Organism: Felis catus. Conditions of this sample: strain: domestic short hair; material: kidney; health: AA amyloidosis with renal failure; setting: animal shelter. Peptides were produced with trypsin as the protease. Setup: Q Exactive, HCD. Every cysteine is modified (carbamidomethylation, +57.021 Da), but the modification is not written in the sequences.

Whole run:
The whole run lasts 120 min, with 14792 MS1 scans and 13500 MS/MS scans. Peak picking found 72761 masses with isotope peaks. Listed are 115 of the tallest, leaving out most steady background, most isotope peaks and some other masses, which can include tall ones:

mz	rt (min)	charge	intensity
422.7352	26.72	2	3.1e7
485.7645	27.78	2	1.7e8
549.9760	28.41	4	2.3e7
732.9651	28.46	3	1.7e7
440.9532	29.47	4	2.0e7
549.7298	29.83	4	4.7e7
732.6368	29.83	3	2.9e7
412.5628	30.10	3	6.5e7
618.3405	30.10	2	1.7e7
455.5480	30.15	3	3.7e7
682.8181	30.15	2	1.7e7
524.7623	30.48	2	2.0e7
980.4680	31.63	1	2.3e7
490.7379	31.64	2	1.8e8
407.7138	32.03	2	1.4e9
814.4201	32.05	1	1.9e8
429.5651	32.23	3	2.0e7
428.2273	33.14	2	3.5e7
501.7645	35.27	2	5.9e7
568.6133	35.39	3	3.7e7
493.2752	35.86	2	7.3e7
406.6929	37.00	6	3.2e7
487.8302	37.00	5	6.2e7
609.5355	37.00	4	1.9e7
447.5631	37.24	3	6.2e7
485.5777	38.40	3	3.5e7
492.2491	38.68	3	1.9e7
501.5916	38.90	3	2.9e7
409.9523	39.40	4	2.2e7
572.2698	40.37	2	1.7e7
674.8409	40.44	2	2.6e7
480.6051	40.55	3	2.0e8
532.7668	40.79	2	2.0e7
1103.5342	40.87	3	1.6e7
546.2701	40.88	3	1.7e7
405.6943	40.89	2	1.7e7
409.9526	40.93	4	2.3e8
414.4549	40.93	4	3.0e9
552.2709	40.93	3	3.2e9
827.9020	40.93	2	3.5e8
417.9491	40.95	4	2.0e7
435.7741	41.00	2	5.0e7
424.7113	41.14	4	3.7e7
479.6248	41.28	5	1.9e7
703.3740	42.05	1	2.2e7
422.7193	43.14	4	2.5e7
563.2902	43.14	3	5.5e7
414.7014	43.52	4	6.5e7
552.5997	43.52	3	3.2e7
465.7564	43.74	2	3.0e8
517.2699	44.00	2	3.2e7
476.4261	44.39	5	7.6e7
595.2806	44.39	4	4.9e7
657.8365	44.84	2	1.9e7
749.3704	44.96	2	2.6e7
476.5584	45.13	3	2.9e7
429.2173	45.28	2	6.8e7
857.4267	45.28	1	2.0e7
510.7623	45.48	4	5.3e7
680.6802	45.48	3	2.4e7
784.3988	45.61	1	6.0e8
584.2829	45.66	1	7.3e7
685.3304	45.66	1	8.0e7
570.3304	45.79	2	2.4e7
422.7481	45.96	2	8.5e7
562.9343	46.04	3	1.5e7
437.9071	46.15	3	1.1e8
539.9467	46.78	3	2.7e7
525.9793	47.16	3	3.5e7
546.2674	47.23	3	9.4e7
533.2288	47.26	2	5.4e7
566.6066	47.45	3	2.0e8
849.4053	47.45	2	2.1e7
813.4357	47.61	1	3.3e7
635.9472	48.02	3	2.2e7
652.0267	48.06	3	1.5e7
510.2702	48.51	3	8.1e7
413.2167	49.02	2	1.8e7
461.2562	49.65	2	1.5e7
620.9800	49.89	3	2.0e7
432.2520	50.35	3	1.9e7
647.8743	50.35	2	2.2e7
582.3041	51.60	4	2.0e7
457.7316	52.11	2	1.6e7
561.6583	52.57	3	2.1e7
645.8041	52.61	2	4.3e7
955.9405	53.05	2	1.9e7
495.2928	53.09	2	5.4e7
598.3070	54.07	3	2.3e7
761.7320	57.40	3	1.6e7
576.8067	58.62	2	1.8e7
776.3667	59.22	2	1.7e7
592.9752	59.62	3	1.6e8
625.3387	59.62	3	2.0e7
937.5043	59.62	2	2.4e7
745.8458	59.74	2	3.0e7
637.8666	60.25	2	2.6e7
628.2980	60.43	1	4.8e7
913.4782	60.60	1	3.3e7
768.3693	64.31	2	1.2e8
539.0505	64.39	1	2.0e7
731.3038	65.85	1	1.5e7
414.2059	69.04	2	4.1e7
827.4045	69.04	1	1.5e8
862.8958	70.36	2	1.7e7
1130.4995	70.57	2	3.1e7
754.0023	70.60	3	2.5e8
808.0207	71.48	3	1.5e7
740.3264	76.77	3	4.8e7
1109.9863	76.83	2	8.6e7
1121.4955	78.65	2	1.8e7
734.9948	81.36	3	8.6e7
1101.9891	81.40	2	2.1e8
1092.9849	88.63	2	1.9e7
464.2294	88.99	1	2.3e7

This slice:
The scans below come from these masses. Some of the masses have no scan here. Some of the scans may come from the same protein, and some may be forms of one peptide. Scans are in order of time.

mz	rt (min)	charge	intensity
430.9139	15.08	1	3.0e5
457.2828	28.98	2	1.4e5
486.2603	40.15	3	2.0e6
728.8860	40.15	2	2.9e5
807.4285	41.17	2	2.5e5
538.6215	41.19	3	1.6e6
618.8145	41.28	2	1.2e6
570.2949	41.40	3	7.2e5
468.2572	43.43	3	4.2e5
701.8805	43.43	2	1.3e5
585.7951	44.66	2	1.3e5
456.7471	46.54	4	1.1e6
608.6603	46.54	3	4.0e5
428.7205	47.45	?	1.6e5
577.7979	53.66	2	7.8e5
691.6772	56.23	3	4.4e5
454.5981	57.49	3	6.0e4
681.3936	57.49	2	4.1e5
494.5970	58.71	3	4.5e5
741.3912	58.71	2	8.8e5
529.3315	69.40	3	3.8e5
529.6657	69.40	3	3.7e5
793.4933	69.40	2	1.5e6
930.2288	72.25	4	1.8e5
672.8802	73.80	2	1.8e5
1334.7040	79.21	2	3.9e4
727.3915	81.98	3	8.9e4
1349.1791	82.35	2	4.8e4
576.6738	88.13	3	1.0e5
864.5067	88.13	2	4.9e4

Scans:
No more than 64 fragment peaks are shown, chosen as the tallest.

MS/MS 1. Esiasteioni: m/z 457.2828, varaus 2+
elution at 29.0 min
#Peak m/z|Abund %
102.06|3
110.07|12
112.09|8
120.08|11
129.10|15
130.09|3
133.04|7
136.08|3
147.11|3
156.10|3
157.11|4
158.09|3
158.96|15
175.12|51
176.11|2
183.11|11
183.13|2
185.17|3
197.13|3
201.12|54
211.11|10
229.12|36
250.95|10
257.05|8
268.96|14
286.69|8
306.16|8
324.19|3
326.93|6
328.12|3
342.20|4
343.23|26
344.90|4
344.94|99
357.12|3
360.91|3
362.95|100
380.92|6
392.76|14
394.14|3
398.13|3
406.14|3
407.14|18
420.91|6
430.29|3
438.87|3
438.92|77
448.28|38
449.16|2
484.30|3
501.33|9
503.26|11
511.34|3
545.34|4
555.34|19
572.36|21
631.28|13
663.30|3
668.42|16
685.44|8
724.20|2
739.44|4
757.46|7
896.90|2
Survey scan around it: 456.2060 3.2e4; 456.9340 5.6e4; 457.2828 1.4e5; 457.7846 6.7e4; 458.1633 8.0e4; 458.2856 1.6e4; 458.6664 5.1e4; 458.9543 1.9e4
Interpretation: EVIAAVRR (confidence 99%)
Peak annotations:
a1+ 102.06
Imm-R-NH3 112.09
y1-H2O+ 157.11
y1-NH3+ 158.09
y1+ 175.12
a2+ 201.12
b2-H2O+ 211.11
b2+ 229.12
y5++ 286.69
b3-H2O+ 324.19
b3+ 342.20
y6++ 343.23
y7++ 392.76
y3+ 430.29
p-H2O++ 448.28
y4-NH3+ 484.30
y4+ 501.33
y5-NH3+ 555.34
y5+ 572.36
y6-NH3+ 668.42
y6+ 685.44
b7+ 739.44

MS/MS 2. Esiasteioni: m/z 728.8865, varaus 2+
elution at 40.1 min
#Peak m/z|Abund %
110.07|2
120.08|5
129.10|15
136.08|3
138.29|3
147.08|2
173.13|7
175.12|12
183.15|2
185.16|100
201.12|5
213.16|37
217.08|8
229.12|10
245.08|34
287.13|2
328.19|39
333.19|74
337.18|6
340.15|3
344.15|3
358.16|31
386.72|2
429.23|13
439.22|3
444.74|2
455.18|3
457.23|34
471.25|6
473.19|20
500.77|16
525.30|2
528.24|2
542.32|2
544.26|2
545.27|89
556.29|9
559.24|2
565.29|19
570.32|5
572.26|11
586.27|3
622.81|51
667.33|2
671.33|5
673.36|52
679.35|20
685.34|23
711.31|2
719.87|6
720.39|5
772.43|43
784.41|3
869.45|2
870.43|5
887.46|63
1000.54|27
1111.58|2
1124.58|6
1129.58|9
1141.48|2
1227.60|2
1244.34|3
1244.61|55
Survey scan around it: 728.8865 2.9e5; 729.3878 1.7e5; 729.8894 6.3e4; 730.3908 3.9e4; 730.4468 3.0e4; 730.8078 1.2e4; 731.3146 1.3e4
Interpretation: VIDELDVKPDGTR (confidence 99%)
Peak annotations:
y1+ 175.12
a2+ 185.16
internal ID-CO 201.12
b2+ 213.16
internal DE-CO 217.08
internal ID 229.12
internal DE 245.08
b3+ 328.19
y3+ 333.19
y6++ 337.18
internal IDE-H2O 340.15
internal IDE 358.16
y7++ 386.72
a4+ 429.23
b4-H2O+ 439.22
b4+ 457.23
internal IDEL 471.25
internal DELD 473.19
y9++ 500.77
y5-NH3+ 528.24
a5+ 542.32
y5+ 545.27
y10-H2O++ 556.29
y10++ 565.29
b5+ 570.32
y11++ 622.81
b6-H2O+ 667.33
y6+ 673.36
y12++ 679.35
b6+ 685.34
p-H2O++ 719.87
y7+ 772.43
b7+ 784.41
y8-H2O+ 869.45
y8-NH3+ 870.43
y8+ 887.46
y9+ 1000.54
y10-H2O+ 1111.58
b10+ 1124.58
y10+ 1129.58
y11+ 1244.61

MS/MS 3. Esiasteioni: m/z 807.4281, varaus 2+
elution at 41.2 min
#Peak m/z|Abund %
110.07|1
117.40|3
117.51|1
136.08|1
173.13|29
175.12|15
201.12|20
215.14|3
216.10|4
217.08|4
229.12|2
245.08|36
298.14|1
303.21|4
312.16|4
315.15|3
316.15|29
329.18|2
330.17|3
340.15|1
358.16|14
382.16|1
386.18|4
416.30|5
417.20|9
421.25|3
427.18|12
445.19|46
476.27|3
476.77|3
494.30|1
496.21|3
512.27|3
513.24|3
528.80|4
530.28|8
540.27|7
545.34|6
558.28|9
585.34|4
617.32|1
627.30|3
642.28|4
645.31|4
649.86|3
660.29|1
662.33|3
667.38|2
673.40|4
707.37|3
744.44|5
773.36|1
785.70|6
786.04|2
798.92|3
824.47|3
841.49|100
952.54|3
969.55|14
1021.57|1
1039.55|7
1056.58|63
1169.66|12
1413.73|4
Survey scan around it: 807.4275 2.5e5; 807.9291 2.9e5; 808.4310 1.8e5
Interpretation: SLDEISQPAQELKR (confidence 99%)
Peak annotations:
a2+ 173.13
y1+ 175.12
b2+ 201.12
internal SQ 216.10
internal DE-CO 217.08
internal LD 229.12
internal DE 245.08
b3-H2O+ 298.14
y2+ 303.21
internal EIS-H2O 312.16
b3+ 316.15
internal ISQ 329.18
internal EIS 330.17
internal LDE-H2O 340.15
internal LDE 358.16
y3+ 416.30
a4+ 417.20
y7++ 421.25
b4-H2O+ 427.18
b4+ 445.19
y8-H2O++ 476.27
y8-NH3++ 476.77
y9++ 528.80
a5+ 530.28
b5-H2O+ 540.27
y4+ 545.34
b5+ 558.28
y10++ 585.34
a6+ 617.32
b6-H2O+ 627.30
b6+ 645.31
y11++ 649.86
internal PAQELK 667.38
y5+ 673.40
y12++ 707.37
y6+ 744.44
b7+ 773.36
p-NH3++ 798.92
y7-NH3+ 824.47
y7+ 841.49
y8-NH3+ 952.54
y8+ 969.55
y9-NH3+ 1039.55
y9+ 1056.58
y10+ 1169.66
y12+ 1413.73

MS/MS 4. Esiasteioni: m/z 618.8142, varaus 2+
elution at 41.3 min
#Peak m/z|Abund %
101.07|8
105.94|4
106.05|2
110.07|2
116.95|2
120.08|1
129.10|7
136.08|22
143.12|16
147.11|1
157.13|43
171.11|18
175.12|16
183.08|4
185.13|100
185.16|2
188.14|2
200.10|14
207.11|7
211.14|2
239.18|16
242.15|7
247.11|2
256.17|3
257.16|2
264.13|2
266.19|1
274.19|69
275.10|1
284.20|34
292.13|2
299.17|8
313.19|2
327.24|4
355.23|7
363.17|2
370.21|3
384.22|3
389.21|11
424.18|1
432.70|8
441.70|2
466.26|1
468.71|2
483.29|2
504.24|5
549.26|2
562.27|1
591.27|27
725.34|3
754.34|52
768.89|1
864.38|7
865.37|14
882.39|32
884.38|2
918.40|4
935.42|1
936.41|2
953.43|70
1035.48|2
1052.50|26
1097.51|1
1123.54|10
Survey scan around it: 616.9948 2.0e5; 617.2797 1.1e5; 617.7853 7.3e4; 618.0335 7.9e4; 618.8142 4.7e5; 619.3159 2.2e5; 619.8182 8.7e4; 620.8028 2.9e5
Interpretation: IAVAQYSDDVR (confidence 99%)
Peak annotations:
Imm-Q 101.07
Imm-Y 136.08
internal AV-CO 143.12
a2+ 157.13
internal AV 171.11
y1+ 175.12
b2+ 185.13
internal AQ 200.10
internal AVA 242.15
y2-NH3+ 257.16
internal QY-CO 264.13
b3-H2O+ 266.19
y2+ 274.19
b3+ 284.20
internal QY 292.13
internal VAQ 299.17
a4+ 327.24
b4+ 355.23
internal AQY 363.17
internal AVAQ 370.21
y3+ 389.21
y7-H2O++ 432.70
y7++ 441.70
b5-NH3+ 466.26
y8-NH3++ 468.71
b5+ 483.29
y4+ 504.24
y10++ 562.27
y5+ 591.27
y6+ 754.34
y7-H2O+ 864.38
y7-NH3+ 865.37
y7+ 882.39
y8-H2O+ 935.42
y8-NH3+ 936.41
y8+ 953.43
y9-NH3+ 1035.48
y9+ 1052.50
y10+ 1123.54

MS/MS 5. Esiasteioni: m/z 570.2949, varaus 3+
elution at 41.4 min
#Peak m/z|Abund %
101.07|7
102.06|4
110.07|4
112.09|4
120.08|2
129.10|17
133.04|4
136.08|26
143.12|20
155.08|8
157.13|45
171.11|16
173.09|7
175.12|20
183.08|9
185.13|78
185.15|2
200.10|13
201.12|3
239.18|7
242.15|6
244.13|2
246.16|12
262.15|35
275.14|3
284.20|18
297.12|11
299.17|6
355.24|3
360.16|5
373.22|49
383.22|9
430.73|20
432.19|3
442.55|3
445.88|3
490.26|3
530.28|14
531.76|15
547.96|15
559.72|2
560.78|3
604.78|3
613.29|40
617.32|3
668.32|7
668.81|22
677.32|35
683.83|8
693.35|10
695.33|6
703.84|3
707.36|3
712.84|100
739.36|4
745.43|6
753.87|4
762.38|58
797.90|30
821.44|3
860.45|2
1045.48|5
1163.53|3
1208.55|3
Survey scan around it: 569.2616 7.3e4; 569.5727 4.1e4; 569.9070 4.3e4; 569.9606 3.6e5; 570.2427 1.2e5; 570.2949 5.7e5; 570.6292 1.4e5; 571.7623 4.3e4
Interpretation: IAVAQYSDDVRVESR with an M+1 precursor (confidence 99%)
Peak annotations:
Imm-Q 101.07
Imm-E 102.06
Imm-R-NH3 112.09
Imm-Y 136.08
internal AV-CO 143.12
a2+ 157.13
internal AV 171.11
y1+ 175.12
b2+ 185.13
internal AQ 200.10
internal AVA 242.15
y2+ 262.15
b3+ 284.20
internal VAQ 299.17
b4+ 355.24
y6++ 373.22
y7++ 430.73
y4+ 490.26
y9++ 531.76
y10-NH3++ 604.78
y10++ 613.29
y11-H2O++ 668.32
y11-NH3++ 668.81
y11++ 677.32
y12-H2O++ 703.84
y12++ 712.84
y6+ 745.43
y13-NH3++ 753.87
y13++ 762.38
y14++ 797.90
y7+ 860.45
b10-NH3+ 1045.48
y10-NH3+ 1208.55

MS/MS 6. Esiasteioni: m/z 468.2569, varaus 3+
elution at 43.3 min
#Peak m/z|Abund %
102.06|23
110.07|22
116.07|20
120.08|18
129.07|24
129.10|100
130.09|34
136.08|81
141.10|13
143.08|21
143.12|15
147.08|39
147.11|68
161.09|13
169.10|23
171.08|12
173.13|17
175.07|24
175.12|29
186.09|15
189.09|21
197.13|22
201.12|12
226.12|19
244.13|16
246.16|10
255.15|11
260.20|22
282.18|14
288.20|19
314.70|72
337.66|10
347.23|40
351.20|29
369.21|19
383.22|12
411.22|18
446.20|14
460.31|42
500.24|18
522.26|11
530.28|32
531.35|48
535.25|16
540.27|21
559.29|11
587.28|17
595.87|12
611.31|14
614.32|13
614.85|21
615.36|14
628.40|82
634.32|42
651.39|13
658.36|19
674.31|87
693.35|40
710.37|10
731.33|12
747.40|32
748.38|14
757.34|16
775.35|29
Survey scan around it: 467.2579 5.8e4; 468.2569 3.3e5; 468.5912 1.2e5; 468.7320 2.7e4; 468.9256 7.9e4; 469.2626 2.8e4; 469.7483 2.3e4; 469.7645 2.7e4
Interpretation: SSDRLDTPALSLK (confidence 99%)
Peak annotations:
y1-H2O+ 129.10
y1-NH3+ 130.09
internal PA-CO 141.10
a2+ 147.08
y1+ 147.11
internal PA 169.10
internal LS-CO 173.13
b2+ 175.07
internal LS 201.12
y2+ 260.20
internal PAL 282.18
y6++ 314.70
b6++ 337.66
y3+ 347.23
internal PALS 369.21
b4+ 446.20
y4+ 460.31
internal DRLD 500.24
y5+ 531.35
b5+ 559.29
y11++ 614.85
y6+ 628.40
y12++ 658.36
b6+ 674.31
b7-H2O+ 757.34
b7+ 775.35

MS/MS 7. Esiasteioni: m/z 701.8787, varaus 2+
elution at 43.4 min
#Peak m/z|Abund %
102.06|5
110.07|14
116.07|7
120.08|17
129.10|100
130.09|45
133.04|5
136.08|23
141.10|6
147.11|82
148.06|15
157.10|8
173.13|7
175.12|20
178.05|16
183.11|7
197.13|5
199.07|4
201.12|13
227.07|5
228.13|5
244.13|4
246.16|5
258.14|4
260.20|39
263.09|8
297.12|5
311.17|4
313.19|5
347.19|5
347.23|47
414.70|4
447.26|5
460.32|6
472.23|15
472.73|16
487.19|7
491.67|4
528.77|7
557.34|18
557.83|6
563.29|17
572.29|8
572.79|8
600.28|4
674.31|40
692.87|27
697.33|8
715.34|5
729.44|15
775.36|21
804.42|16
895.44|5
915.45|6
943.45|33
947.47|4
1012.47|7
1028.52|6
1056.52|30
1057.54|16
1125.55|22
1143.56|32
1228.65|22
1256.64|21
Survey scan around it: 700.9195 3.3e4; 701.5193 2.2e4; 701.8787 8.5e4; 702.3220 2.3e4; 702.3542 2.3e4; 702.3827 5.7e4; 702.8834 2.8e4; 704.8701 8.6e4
Same neutral mass as scan 6, at another charge and at about the same time. Recurring here: that scan's b6+, b7+, y1+, y2+, y3+ and y4+.
Interpretation: SSDRLDTPALSLK (confidence 99%)
Peak annotations:
y1-H2O+ 129.10
y1-NH3+ 130.09
y1+ 147.11
internal LS-CO 173.13
internal LS-H2O 183.11
internal LS 201.12
y2+ 260.20
y3+ 347.23
y4+ 460.32
b9++ 472.23
b9++ isotope 472.73
b10++ 528.77
y10++ 557.34
b11-H2O++ 563.29
b11++ 572.29
b11++ isotope 572.79
b6+ 674.31
p-H2O++ 692.87
y7+ 729.44
b7+ 775.36
a9+ 915.45
b9+ 943.45
b10+ 1056.52
b11-H2O+ 1125.55
b11+ 1143.56
a12+ 1228.65
b12+ 1256.64

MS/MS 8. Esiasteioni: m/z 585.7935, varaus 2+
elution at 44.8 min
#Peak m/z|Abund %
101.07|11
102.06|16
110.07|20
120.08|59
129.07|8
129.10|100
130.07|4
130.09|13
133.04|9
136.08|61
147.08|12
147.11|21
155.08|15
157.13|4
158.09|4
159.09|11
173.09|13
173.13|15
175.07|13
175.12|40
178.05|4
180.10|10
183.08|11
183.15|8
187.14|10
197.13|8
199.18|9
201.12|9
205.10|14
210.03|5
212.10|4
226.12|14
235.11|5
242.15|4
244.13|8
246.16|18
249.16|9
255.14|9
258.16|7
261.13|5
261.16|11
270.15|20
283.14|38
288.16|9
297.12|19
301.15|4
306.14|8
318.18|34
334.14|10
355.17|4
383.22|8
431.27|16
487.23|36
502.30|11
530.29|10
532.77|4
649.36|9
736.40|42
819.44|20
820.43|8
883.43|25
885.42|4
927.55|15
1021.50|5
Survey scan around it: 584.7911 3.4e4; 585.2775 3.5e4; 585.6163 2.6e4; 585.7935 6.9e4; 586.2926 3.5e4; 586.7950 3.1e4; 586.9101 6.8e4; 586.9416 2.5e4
Interpretation: SSIM[+15.9949]SFAIGNK (confidence 99%)
Peak annotations:
Imm-F 120.08
y1-H2O+ 129.10
y1-NH3+ 130.09
a2+ 147.08
y1+ 147.11
b2+ 175.07
internal AIG 242.15
y2-NH3+ 244.13
y2+ 261.16
b3-H2O+ 270.15
b3+ 288.16
y3-NH3+ 301.15
internal SFA 306.14
y3+ 318.18
y4+ 431.27
y5+ 502.30
y6+ 649.36
y7+ 736.40
y8-CH4SO+ 819.44
y8+ 883.43

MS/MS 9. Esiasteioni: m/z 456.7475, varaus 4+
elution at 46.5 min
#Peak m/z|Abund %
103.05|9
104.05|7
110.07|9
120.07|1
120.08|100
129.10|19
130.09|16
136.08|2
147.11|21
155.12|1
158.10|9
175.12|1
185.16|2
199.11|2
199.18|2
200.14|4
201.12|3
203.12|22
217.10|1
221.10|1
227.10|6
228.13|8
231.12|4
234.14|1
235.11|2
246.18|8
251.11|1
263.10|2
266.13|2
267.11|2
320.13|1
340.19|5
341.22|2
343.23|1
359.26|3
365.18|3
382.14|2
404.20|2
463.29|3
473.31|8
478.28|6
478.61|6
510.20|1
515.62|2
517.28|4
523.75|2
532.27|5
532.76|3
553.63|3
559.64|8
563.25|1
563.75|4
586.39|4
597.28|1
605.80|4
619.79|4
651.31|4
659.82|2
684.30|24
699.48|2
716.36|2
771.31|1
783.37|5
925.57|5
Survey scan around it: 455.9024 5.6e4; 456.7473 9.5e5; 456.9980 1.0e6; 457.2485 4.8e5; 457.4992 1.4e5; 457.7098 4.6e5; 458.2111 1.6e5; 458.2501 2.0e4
Interpretation: FDEHQNKPEILNLVK (confidence 99%)
Peak annotations:
Imm-H 110.07
Imm-F 120.08
y1-H2O+ 129.10
y1-NH3+ 130.09
y1+ 147.11
internal PE-CO 199.11
internal LN-CO 200.14
internal PE 227.10
internal LN 228.13
a2+ 235.11
y2+ 246.18
b2+ 263.10
internal HQ 266.13
internal EH 267.11
b5-H2O++ 320.13
internal PEI 340.19
internal ILN 341.22
y3+ 359.26
internal DEH 382.14
y8++ 463.29
y4+ 473.31
y12+++ 478.28
internal DEHQ 510.20
y14+++ 559.64
b9++ 563.25
y5+ 586.39
b10++ 619.79
y6+ 699.48
b6+ 771.31
y8+ 925.57

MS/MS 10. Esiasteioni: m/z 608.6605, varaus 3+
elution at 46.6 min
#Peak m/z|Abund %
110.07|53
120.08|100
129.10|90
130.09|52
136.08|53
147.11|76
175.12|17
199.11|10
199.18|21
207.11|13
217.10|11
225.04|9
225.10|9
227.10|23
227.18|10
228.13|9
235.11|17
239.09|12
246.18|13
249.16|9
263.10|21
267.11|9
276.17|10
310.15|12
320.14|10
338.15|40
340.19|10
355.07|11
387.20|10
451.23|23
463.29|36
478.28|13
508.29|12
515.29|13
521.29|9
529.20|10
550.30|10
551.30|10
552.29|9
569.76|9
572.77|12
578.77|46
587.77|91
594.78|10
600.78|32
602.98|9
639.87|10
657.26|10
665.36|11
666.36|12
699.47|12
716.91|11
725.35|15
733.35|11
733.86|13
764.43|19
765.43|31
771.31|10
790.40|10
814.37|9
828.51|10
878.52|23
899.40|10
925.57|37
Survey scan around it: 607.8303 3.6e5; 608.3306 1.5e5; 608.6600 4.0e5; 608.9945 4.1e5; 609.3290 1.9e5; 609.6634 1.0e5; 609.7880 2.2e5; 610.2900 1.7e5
Same neutral mass as scan 9, at another charge and at about the same time. Shared peaks include that scan's b2+, b6+, y1+, y2+, y6+, y8+, y8++ and y12+++.
Interpretation: FDEHQNKPEILNLVK (confidence 99%)
Peak annotations:
Imm-H 110.07
Imm-F 120.08
y1-H2O+ 129.10
y1-NH3+ 130.09
y1+ 147.11
a2+ 235.11
y2+ 246.18
b2+ 263.10
internal PEI 340.19
y8++ 463.29
y12+++ 478.28
y13+++ 521.29
b4+ 529.20
p-NH3+++ 602.98
y11-NH3++ 639.87
b5+ 657.26
y6+ 699.47
y12++ 716.91
b12++ 733.35
b6+ 771.31
y7+ 828.51
b7+ 899.40
y8+ 925.57

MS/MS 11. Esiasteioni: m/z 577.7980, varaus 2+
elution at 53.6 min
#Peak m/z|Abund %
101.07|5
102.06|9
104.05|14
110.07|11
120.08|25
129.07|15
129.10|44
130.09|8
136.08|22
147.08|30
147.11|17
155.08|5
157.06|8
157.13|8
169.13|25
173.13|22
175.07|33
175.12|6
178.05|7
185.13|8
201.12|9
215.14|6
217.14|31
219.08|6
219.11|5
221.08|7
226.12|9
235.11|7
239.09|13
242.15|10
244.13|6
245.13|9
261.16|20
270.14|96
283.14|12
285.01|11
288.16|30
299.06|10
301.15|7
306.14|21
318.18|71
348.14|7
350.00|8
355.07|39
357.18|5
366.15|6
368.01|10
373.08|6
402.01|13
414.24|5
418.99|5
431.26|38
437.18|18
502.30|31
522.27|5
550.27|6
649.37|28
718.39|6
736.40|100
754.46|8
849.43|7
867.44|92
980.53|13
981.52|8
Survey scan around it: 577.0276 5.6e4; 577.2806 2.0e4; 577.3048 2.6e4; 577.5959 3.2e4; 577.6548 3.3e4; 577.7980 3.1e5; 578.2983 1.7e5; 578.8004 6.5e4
Compared with scan 8, the neutral mass is about 15.99 Da lighter. Recurring here: that scan's b3+, y1+, y2+, y3+, y4+, y5+, y6+ and y7+. Shifted by that mass: that scan's y8+ to 867.44.
Interpretation: SSIMSFAIGNK (confidence 99%)
Peak annotations:
Imm-M 104.05
Imm-F 120.08
y1-H2O+ 129.10
y1-NH3+ 130.09
a2+ 147.08
y1+ 147.11
b2-H2O+ 157.06
internal AI-CO 157.13
internal SI-CO 173.13
b2+ 175.07
internal AI 185.13
internal SI 201.12
internal IM-CO 217.14
internal MS 219.08
internal FA 219.11
internal SF 235.11
internal AIG 242.15
y2-NH3+ 244.13
internal IM 245.13
y2+ 261.16
b3-H2O+ 270.14
b3+ 288.16
y3-NH3+ 301.15
internal SFA 306.14
y3+ 318.18
internal MSF-H2O 348.14
internal MSF 366.15
y4-NH3+ 414.24
y4+ 431.26
internal MSFA 437.18
y5+ 502.30
y6+ 649.37
y7-H2O+ 718.39
y7+ 736.40
y8-H2O+ 849.43
y8+ 867.44
y9+ 980.53

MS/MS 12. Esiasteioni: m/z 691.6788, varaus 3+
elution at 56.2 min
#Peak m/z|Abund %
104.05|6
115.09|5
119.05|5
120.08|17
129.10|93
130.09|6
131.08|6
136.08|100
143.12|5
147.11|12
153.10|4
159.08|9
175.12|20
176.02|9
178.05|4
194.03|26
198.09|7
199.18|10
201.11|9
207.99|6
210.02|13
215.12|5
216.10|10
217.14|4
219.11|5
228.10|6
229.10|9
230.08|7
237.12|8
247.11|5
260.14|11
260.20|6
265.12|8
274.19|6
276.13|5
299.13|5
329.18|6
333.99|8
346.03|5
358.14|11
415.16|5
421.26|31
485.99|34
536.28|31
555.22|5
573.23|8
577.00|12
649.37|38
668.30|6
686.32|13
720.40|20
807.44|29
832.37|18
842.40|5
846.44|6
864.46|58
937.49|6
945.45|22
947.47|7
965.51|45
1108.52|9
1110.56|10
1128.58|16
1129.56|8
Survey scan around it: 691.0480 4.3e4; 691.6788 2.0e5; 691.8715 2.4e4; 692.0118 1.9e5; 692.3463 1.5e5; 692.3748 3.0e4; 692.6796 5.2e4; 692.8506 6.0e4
Interpretation: MKPMEGSALYTGSALDFVR (confidence 99%)
Peak annotations:
Imm-M 104.05
Imm-F 120.08
internal SA-CO 131.08
Imm-Y 136.08
internal SA 159.08
y1+ 175.12
internal GSA-H2O 198.09
internal PM-CO 201.11
internal GSA 216.10
internal PM 229.10
internal YT-CO 237.12
internal YT-H2O 247.11
b2+ 260.14
internal YT 265.12
y2+ 274.19
internal GSAL 329.18
internal PME 358.14
internal PMEG 415.16
y3+ 421.26
y4+ 536.28
y5+ 649.37
b13-H2O++ 668.30
y6+ 720.40
y7+ 807.44
b8+ 832.37
y8-H2O+ 846.44
y8+ 864.46
b9+ 945.45
y9+ 965.51
b10+ 1108.52
y10-H2O+ 1110.56
y10+ 1128.58

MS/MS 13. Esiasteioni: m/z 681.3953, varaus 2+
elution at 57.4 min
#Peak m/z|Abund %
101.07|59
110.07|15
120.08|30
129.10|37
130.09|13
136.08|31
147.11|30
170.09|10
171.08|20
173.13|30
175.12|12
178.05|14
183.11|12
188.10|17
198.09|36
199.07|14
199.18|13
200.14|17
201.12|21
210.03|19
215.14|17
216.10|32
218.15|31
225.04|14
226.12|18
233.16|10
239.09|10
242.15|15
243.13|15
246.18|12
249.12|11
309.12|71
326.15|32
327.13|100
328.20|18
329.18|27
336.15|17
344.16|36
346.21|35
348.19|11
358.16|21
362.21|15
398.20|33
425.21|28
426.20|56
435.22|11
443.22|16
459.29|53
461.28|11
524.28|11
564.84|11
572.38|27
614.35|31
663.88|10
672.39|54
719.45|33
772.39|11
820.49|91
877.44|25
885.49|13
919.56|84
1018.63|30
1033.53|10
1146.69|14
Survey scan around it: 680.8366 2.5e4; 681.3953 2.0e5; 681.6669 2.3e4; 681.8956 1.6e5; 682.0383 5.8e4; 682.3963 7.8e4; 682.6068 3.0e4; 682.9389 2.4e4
Interpretation: QSQVVTFILQAK (confidence 99%)
Peak annotations:
a1+ 101.07
Imm-F 120.08
y1-H2O+ 129.10
y1-NH3+ 130.09
y1+ 147.11
a2+ 188.10
b2-H2O+ 198.09
b2-NH3+ 199.07
y2-H2O+ 200.14
y2-NH3+ 201.12
b2+ 216.10
y2+ 218.15
internal LQ 242.15
internal TF 249.12
b3-H2O+ 326.15
b3-NH3+ 327.13
y3-H2O+ 328.20
y3-NH3+ 329.18
b3+ 344.16
y3+ 346.21
internal TFI 362.21
b4-H2O+ 425.21
b4-NH3+ 426.20
b4+ 443.22
y4+ 459.29
internal VTFI 461.28
b5-H2O+ 524.28
y10-H2O++ 564.84
y5+ 572.38
p-H2O++ 672.39
y6+ 719.45
b7-H2O+ 772.39
y7+ 820.49
b8-H2O+ 885.49
y8+ 919.56
y9+ 1018.63
y10+ 1146.69

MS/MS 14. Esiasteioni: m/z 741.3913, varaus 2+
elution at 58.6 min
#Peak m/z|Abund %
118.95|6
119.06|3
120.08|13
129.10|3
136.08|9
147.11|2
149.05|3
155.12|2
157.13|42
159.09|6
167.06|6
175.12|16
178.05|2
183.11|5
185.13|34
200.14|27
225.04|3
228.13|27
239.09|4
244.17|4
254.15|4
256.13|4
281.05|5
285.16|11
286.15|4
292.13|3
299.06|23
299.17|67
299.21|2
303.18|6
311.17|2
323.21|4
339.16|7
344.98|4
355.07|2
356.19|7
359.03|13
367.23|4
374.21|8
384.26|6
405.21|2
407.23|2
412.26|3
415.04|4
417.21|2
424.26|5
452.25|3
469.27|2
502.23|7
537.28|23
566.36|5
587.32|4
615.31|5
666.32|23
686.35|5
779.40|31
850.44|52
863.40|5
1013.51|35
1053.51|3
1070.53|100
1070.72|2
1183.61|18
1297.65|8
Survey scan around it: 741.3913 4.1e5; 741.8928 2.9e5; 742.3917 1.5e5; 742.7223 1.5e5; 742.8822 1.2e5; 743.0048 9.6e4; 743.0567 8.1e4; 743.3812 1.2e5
Interpretation: ALNLGYALEYAQR (confidence 99%)
Peak annotations:
Imm-Y 136.08
a2+ 157.13
y1+ 175.12
b2+ 185.13
internal LN-CO 200.14
internal LN 228.13
internal NLG 285.16
y2-NH3+ 286.15
internal GYA 292.13
b3+ 299.17
y2+ 303.18
y3+ 374.21
a4+ 384.26
internal LGYA 405.21
b4+ 412.26
y7-NH3++ 417.21
b5-NH3+ 452.25
b5+ 469.27
y4+ 537.28
b6-NH3+ 615.31
y5+ 666.32
b7-NH3+ 686.35
y6+ 779.40
y7+ 850.44
y8+ 1013.51
y9-NH3+ 1053.51
y9+ 1070.53
y10+ 1183.61
y11+ 1297.65

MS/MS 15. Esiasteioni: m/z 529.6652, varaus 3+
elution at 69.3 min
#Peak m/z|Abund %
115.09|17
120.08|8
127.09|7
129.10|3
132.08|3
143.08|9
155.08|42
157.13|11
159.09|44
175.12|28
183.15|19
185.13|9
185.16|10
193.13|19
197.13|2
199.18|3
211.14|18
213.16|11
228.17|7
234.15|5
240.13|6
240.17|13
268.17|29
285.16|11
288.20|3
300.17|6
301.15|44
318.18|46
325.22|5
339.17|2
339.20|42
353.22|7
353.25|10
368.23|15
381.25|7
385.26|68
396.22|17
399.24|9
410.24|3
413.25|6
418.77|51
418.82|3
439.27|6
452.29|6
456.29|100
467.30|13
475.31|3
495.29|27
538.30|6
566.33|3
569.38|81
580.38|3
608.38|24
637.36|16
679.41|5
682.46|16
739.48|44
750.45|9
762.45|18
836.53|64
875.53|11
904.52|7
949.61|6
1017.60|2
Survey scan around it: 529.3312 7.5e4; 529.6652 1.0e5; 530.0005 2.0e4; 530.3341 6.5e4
Interpretation: AAPLQGVLPGLLAPLR with an M+1 precursor (confidence 99%)
Peak annotations:
a2+ 115.09
internal PG-CO 127.09
b2+ 143.08
internal PG 155.08
internal LA-CO 157.13
y1+ 175.12
internal PL-CO 183.15
internal LA 185.13
internal VL-CO 185.16
y3++ 193.13
internal PL 211.14
internal VL 213.16
b3+ 240.13
internal LPG 268.17
internal QGV 285.16
y2+ 288.20
a4+ 325.22
internal PLQ 339.20
b4+ 353.22
y3-NH3+ 368.23
internal LPGL 381.25
y3+ 385.26
internal PLQG 396.22
internal APLQ 410.24
y8++ 418.77
y4-NH3+ 439.27
internal PGLLA 452.29
y4+ 456.29
y9++ 475.31
internal PLQGV 495.29
b6+ 538.30
y5+ 569.38
internal PLQGVL 608.38
b7+ 637.36
y6+ 682.46
y7+ 739.48
b8+ 750.45
y8+ 836.53
b10+ 904.52
b11+ 1017.60

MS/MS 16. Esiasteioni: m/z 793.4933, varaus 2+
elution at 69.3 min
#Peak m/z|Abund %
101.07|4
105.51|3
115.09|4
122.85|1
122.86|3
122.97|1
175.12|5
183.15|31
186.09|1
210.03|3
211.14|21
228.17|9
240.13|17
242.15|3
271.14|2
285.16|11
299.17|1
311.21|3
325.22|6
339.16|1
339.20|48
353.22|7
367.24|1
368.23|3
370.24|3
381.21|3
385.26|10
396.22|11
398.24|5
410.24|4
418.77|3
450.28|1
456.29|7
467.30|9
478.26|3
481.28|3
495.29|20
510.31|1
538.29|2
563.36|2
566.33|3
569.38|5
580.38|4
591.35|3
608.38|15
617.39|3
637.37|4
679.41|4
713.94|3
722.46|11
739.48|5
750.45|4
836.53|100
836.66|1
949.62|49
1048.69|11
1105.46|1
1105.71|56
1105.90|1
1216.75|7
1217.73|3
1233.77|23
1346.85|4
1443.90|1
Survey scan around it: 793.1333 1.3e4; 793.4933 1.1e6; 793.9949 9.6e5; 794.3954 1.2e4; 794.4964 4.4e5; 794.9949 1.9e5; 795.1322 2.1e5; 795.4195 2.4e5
Interpretation: AAPLQGVLPGLLAPLR (confidence 99%)
Peak annotations:
Imm-Q 101.07
a2+ 115.09
y1+ 175.12
internal PL-CO 183.15
internal QG 186.09
internal PL 211.14
b3+ 240.13
internal LQ 242.15
internal QGV 285.16
internal LQG 299.17
a4+ 325.22
internal PLQ 339.20
b4+ 353.22
internal GVLP 367.24
y3-NH3+ 368.23
y3+ 385.26
internal PLQG 396.22
internal LQGV 398.24
internal APLQ 410.24
y8++ 418.77
y4+ 456.29
b5+ 481.28
internal PLQGV 495.29
y5+ 569.38
internal PLQGVL 608.38
y12++ 617.39
b7+ 637.37
y14-NH3++ 713.94
y14++ 722.46
y7+ 739.48
b8+ 750.45
y8+ 836.53
y9+ 949.62
y10+ 1048.69
y11+ 1105.71
y12-NH3+ 1216.75
y12+ 1233.77
y13+ 1346.85
y14+ 1443.90

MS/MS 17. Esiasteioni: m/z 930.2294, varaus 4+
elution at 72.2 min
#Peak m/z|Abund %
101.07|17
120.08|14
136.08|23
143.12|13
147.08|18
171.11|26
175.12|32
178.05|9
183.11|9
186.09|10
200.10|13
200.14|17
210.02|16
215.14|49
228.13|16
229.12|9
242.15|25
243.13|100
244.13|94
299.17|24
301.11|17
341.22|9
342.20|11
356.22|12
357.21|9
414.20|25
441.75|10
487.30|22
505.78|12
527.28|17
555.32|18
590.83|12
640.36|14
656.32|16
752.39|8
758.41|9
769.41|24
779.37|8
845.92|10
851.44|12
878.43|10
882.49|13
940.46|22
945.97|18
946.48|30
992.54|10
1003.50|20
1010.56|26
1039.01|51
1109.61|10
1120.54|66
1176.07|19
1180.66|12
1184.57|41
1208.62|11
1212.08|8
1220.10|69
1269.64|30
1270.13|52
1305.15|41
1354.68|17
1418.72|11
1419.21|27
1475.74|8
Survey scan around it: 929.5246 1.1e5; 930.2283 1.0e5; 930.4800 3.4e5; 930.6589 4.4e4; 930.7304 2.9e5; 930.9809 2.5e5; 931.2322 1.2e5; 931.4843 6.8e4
Interpretation: LEIGQDLIQVAVAQYADTVRPEFYFNSYPSKR (confidence 99%)
Peak annotations:
Imm-Q 101.07
Imm-F 120.08
Imm-Y 136.08
internal IG-CO 143.12
internal IG 171.11
y1+ 175.12
internal GQ 186.09
internal AQ 200.10
internal QV-CO 200.14
a2+ 215.14
internal QV 228.13
internal DL 229.12
internal IQ 242.15
b2+ 243.13
internal IGQ 299.17
internal GQD 301.11
internal IQV 341.22
internal DLI 342.20
b3+ 356.22
internal IGQD 414.20
y4+ 487.30
b6+ 656.32
b7-NH3+ 752.39
b7+ 769.41
y13++ 845.92
y7+ 851.44
b8+ 882.49
y15++ 945.97
y15++ isotope 946.48
b9-H2O+ 992.54
y16++ 1003.50
b9+ 1010.56
y17++ 1039.01
b10+ 1109.61
y18++ 1120.54
y19-NH3++ 1176.07
b11+ 1180.66
y19++ 1184.57
y20++ 1220.10
y21++ 1269.64
y21++ isotope 1270.13
y22++ 1305.15
y23++ 1354.68
y24++ 1418.72

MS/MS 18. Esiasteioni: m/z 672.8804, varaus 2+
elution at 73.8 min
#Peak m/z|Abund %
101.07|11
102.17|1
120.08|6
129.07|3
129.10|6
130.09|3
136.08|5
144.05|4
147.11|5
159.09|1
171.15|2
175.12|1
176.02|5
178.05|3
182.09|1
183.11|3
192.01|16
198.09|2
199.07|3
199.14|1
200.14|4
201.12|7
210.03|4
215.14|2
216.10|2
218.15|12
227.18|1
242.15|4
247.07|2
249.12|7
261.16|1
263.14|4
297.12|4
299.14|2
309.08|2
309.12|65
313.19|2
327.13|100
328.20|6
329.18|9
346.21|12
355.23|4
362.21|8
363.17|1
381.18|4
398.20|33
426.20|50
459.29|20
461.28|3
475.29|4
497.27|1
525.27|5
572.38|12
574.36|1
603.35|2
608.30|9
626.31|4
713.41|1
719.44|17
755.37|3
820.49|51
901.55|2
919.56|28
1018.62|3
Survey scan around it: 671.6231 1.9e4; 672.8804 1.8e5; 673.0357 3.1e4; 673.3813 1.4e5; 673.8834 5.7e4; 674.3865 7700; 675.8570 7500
Relative to scan 13, this peptide measures about 17.03 Da lighter. Shared peaks include scan 13's y1+, y2+, y3+, y4+, y5+, y6+, y7+ and y8+. Moved by the same mass: scan 13's b2+ to 199.07, b3+ to 327.13, b4+ to 426.20.
Interpretation: [-17.0265]-QSQVVTFILQAK (confidence 99%)
Peak annotations:
Imm-Q 101.07
Imm-F 120.08
y1-H2O+ 129.10
y1-NH3+ 130.09
y1+ 147.11
internal VV-CO 171.15
internal SQ-H2O 198.09
b2+ 199.07
internal VV 199.14
y2-H2O+ 200.14
y2-NH3+ 201.12
internal SQ 216.10
y2+ 218.15
internal IL 227.18
internal LQ 242.15
internal TF 249.12
internal FI 261.16
a3+ 299.14
b3-H2O+ 309.12
internal LQA 313.19
b3+ 327.13
y3-H2O+ 328.20
y3-NH3+ 329.18
y3+ 346.21
internal ILQ 355.23
internal TFI 362.21
a4+ 398.20
b4+ 426.20
y4+ 459.29
internal VTFI 461.28
internal TFIL 475.29
b5+ 525.27
y5+ 572.38
b6-H2O+ 608.30
b6+ 626.31
y6+ 719.44
b7-H2O+ 755.37
y7+ 820.49
y8-H2O+ 901.55
y8+ 919.56

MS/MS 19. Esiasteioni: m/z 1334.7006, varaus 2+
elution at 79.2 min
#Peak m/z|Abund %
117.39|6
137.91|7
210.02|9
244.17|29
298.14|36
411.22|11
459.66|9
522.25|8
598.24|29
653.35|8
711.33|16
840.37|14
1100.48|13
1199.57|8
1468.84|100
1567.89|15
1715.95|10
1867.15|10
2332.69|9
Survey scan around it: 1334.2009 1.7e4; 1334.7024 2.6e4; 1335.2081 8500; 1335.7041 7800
Interpretation: NADPAELELM[+15.9949]VPSPVFILAAESLPK with an M+1 precursor (confidence 90%)
Peak annotations:
y2+ 244.17
internal PAE 298.14
internal PAEL 411.22
b6+ 598.24
internal PAELEL 653.35
b7+ 711.33
b8+ 840.37
b10+ 1100.48
y14+ 1468.84

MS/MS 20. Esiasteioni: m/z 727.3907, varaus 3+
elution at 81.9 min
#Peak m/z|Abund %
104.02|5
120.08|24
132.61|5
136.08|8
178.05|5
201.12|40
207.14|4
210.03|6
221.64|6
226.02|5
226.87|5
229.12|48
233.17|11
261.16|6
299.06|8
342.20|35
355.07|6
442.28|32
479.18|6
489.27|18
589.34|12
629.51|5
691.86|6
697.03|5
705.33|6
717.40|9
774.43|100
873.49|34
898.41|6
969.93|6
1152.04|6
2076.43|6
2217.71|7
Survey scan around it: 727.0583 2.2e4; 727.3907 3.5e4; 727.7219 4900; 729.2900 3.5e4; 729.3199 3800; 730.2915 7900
Interpretation: DILFLFDGSANLVGQFPAVR with an M+1 precursor (confidence 90%)
Peak annotations:
Imm-F 120.08
a2+ 201.12
y4++ 221.64
b2+ 229.12
internal LF-CO 233.17
internal LF 261.16
b3+ 342.20
y4+ 442.28
b4+ 489.27
y5+ 589.34
y6+ 717.40
y7+ 774.43
y8+ 873.49

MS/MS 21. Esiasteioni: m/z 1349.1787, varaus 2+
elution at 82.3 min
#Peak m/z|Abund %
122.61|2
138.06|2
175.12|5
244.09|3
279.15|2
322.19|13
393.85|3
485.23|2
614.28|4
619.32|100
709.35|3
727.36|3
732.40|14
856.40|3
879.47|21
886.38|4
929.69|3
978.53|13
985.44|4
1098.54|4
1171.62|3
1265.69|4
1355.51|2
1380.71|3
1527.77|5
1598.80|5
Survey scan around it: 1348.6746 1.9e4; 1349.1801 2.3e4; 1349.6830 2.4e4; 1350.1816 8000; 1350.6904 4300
Interpretation: VADQAELEEIAFDSSLVFIPAEFR with an M+1 precursor (confidence 99%)
Peak annotations:
y1+ 175.12
internal DQ 244.09
y2+ 322.19
b5+ 485.23
b6+ 614.28
y5+ 619.32
b7-H2O+ 709.35
b7+ 727.36
y6+ 732.40
b8+ 856.40
y7+ 879.47
y8+ 978.53
b9+ 985.44
b10+ 1098.54
y11+ 1265.69
y12+ 1380.71
y13+ 1527.77
y14+ 1598.80

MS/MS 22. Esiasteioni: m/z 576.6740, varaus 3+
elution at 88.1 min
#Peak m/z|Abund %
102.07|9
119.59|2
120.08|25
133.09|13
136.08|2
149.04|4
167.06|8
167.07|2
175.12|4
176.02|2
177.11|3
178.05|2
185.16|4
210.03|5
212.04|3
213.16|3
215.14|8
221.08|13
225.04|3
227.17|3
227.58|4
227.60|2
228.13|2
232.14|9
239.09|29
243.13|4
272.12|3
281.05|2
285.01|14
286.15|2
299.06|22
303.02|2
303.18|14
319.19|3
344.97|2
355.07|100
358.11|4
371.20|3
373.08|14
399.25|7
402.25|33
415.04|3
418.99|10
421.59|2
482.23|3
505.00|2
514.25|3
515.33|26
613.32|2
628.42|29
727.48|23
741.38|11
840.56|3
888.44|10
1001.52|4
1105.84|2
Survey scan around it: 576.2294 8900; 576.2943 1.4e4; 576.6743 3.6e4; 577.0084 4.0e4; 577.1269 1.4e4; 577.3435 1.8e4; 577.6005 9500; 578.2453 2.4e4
Interpretation: IEDGVVQFLVLLVAGR (confidence 99%)
Peak annotations:
Imm-F 120.08
y1+ 175.12
a2+ 215.14
internal VAG 228.13
y2+ 232.14
b2+ 243.13
internal DGV 272.12
y3-NH3+ 286.15
y3+ 303.18
y4+ 402.25
b5+ 514.25
y5+ 515.33
b6+ 613.32
y6+ 628.42
y7+ 727.48
b7+ 741.38
y8+ 840.56
b8+ 888.44
b9+ 1001.52

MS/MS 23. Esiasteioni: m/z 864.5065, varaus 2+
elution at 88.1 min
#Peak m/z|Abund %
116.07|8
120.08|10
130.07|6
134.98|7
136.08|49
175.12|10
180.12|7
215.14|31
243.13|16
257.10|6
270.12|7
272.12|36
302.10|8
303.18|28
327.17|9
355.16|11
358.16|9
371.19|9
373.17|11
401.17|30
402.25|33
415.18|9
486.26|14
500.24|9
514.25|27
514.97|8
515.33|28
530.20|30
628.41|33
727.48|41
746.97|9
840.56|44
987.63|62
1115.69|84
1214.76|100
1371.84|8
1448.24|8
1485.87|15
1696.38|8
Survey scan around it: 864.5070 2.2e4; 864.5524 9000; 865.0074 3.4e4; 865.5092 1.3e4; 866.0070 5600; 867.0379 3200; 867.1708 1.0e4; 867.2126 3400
The same neutral mass as scan 22, in a different charge state and at about the same time. The peaks in common include that scan's b5+, y1+, y3+, y4+, y5+, y6+, y7+ and y8+.
Interpretation: IEDGVVQFLVLLVAGR (confidence 99%)
Peak annotations:
Imm-F 120.08
y1+ 175.12
a2+ 215.14
b2+ 243.13
internal DGV 272.12
internal EDG 302.10
y3+ 303.18
b3+ 358.16
internal DGVV 371.19
internal EDGV 401.17
y4+ 402.25
b4+ 415.18
a5+ 486.26
b5+ 514.25
y5+ 515.33
y6+ 628.41
y7+ 727.48
y8+ 840.56
y9+ 987.63
y10+ 1115.69
y11+ 1214.76
y14+ 1485.87

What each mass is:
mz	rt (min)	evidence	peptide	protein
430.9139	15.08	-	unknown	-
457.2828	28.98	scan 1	EVIAAVRR	COL6A3
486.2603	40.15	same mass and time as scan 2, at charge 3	VIDELDVKPDGTR	COL6A3
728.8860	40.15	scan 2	VIDELDVKPDGTR	COL6A3
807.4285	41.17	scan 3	SLDEISQPAQELKR	COL6A3
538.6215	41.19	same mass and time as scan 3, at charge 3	SLDEISQPAQELKR	COL6A3
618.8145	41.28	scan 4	IAVAQYSDDVR	COL6A3
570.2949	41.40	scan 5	IAVAQYSDDVRVESR with an M+1 precursor	COL6A3
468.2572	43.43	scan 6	SSDRLDTPALSLK	COL6A3
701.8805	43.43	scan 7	SSDRLDTPALSLK	COL6A3
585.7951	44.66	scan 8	SSIM[+15.9949]SFAIGNK	COL6A3
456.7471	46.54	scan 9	FDEHQNKPEILNLVK	COL6A3
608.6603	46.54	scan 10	FDEHQNKPEILNLVK	COL6A3
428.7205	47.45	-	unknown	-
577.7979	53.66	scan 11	SSIMSFAIGNK	COL6A3
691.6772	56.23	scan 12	MKPMEGSALYTGSALDFVR	COL6A3
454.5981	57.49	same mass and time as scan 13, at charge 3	QSQVVTFILQAK	COL6A3
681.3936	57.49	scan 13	QSQVVTFILQAK	COL6A3
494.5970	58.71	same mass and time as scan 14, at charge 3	ALNLGYALEYAQR	COL6A3
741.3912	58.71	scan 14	ALNLGYALEYAQR	COL6A3
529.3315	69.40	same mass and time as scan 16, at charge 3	AAPLQGVLPGLLAPLR	COL6A3
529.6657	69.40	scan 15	AAPLQGVLPGLLAPLR with an M+1 precursor	COL6A3
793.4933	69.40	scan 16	AAPLQGVLPGLLAPLR	COL6A3
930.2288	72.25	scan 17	LEIGQDLIQVAVAQYADTVRPEFYFNSYPSKR	COL6A3
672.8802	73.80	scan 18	[-17.0265]-QSQVVTFILQAK	COL6A3
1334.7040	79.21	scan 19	NADPAELELM[+15.9949]VPSPVFILAAESLPK with an M+1 precursor	COL6A3
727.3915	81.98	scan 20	DILFLFDGSANLVGQFPAVR with an M+1 precursor	COL6A3
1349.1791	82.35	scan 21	VADQAELEEIAFDSSLVFIPAEFR with an M+1 precursor	COL6A3
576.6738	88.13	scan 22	IEDGVVQFLVLLVAGR	COL6A3
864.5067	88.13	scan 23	IEDGVVQFLVLLVAGR	COL6A3

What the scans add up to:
- Scans 1, 2, 3, 4, 5, 6, 7, 8, 9, 10, 11, 12, 13, 14, 15, 16, 17, 18, 19, 20, 21, 22 and 23: 17 peptides of Collagen type VI alpha 3 chain (COL6A3, A0ABI7X184). These scans cover residues 269-327, 355-419, 631-650, 656-698, 707-719 and 730-795 of its 2972 residues.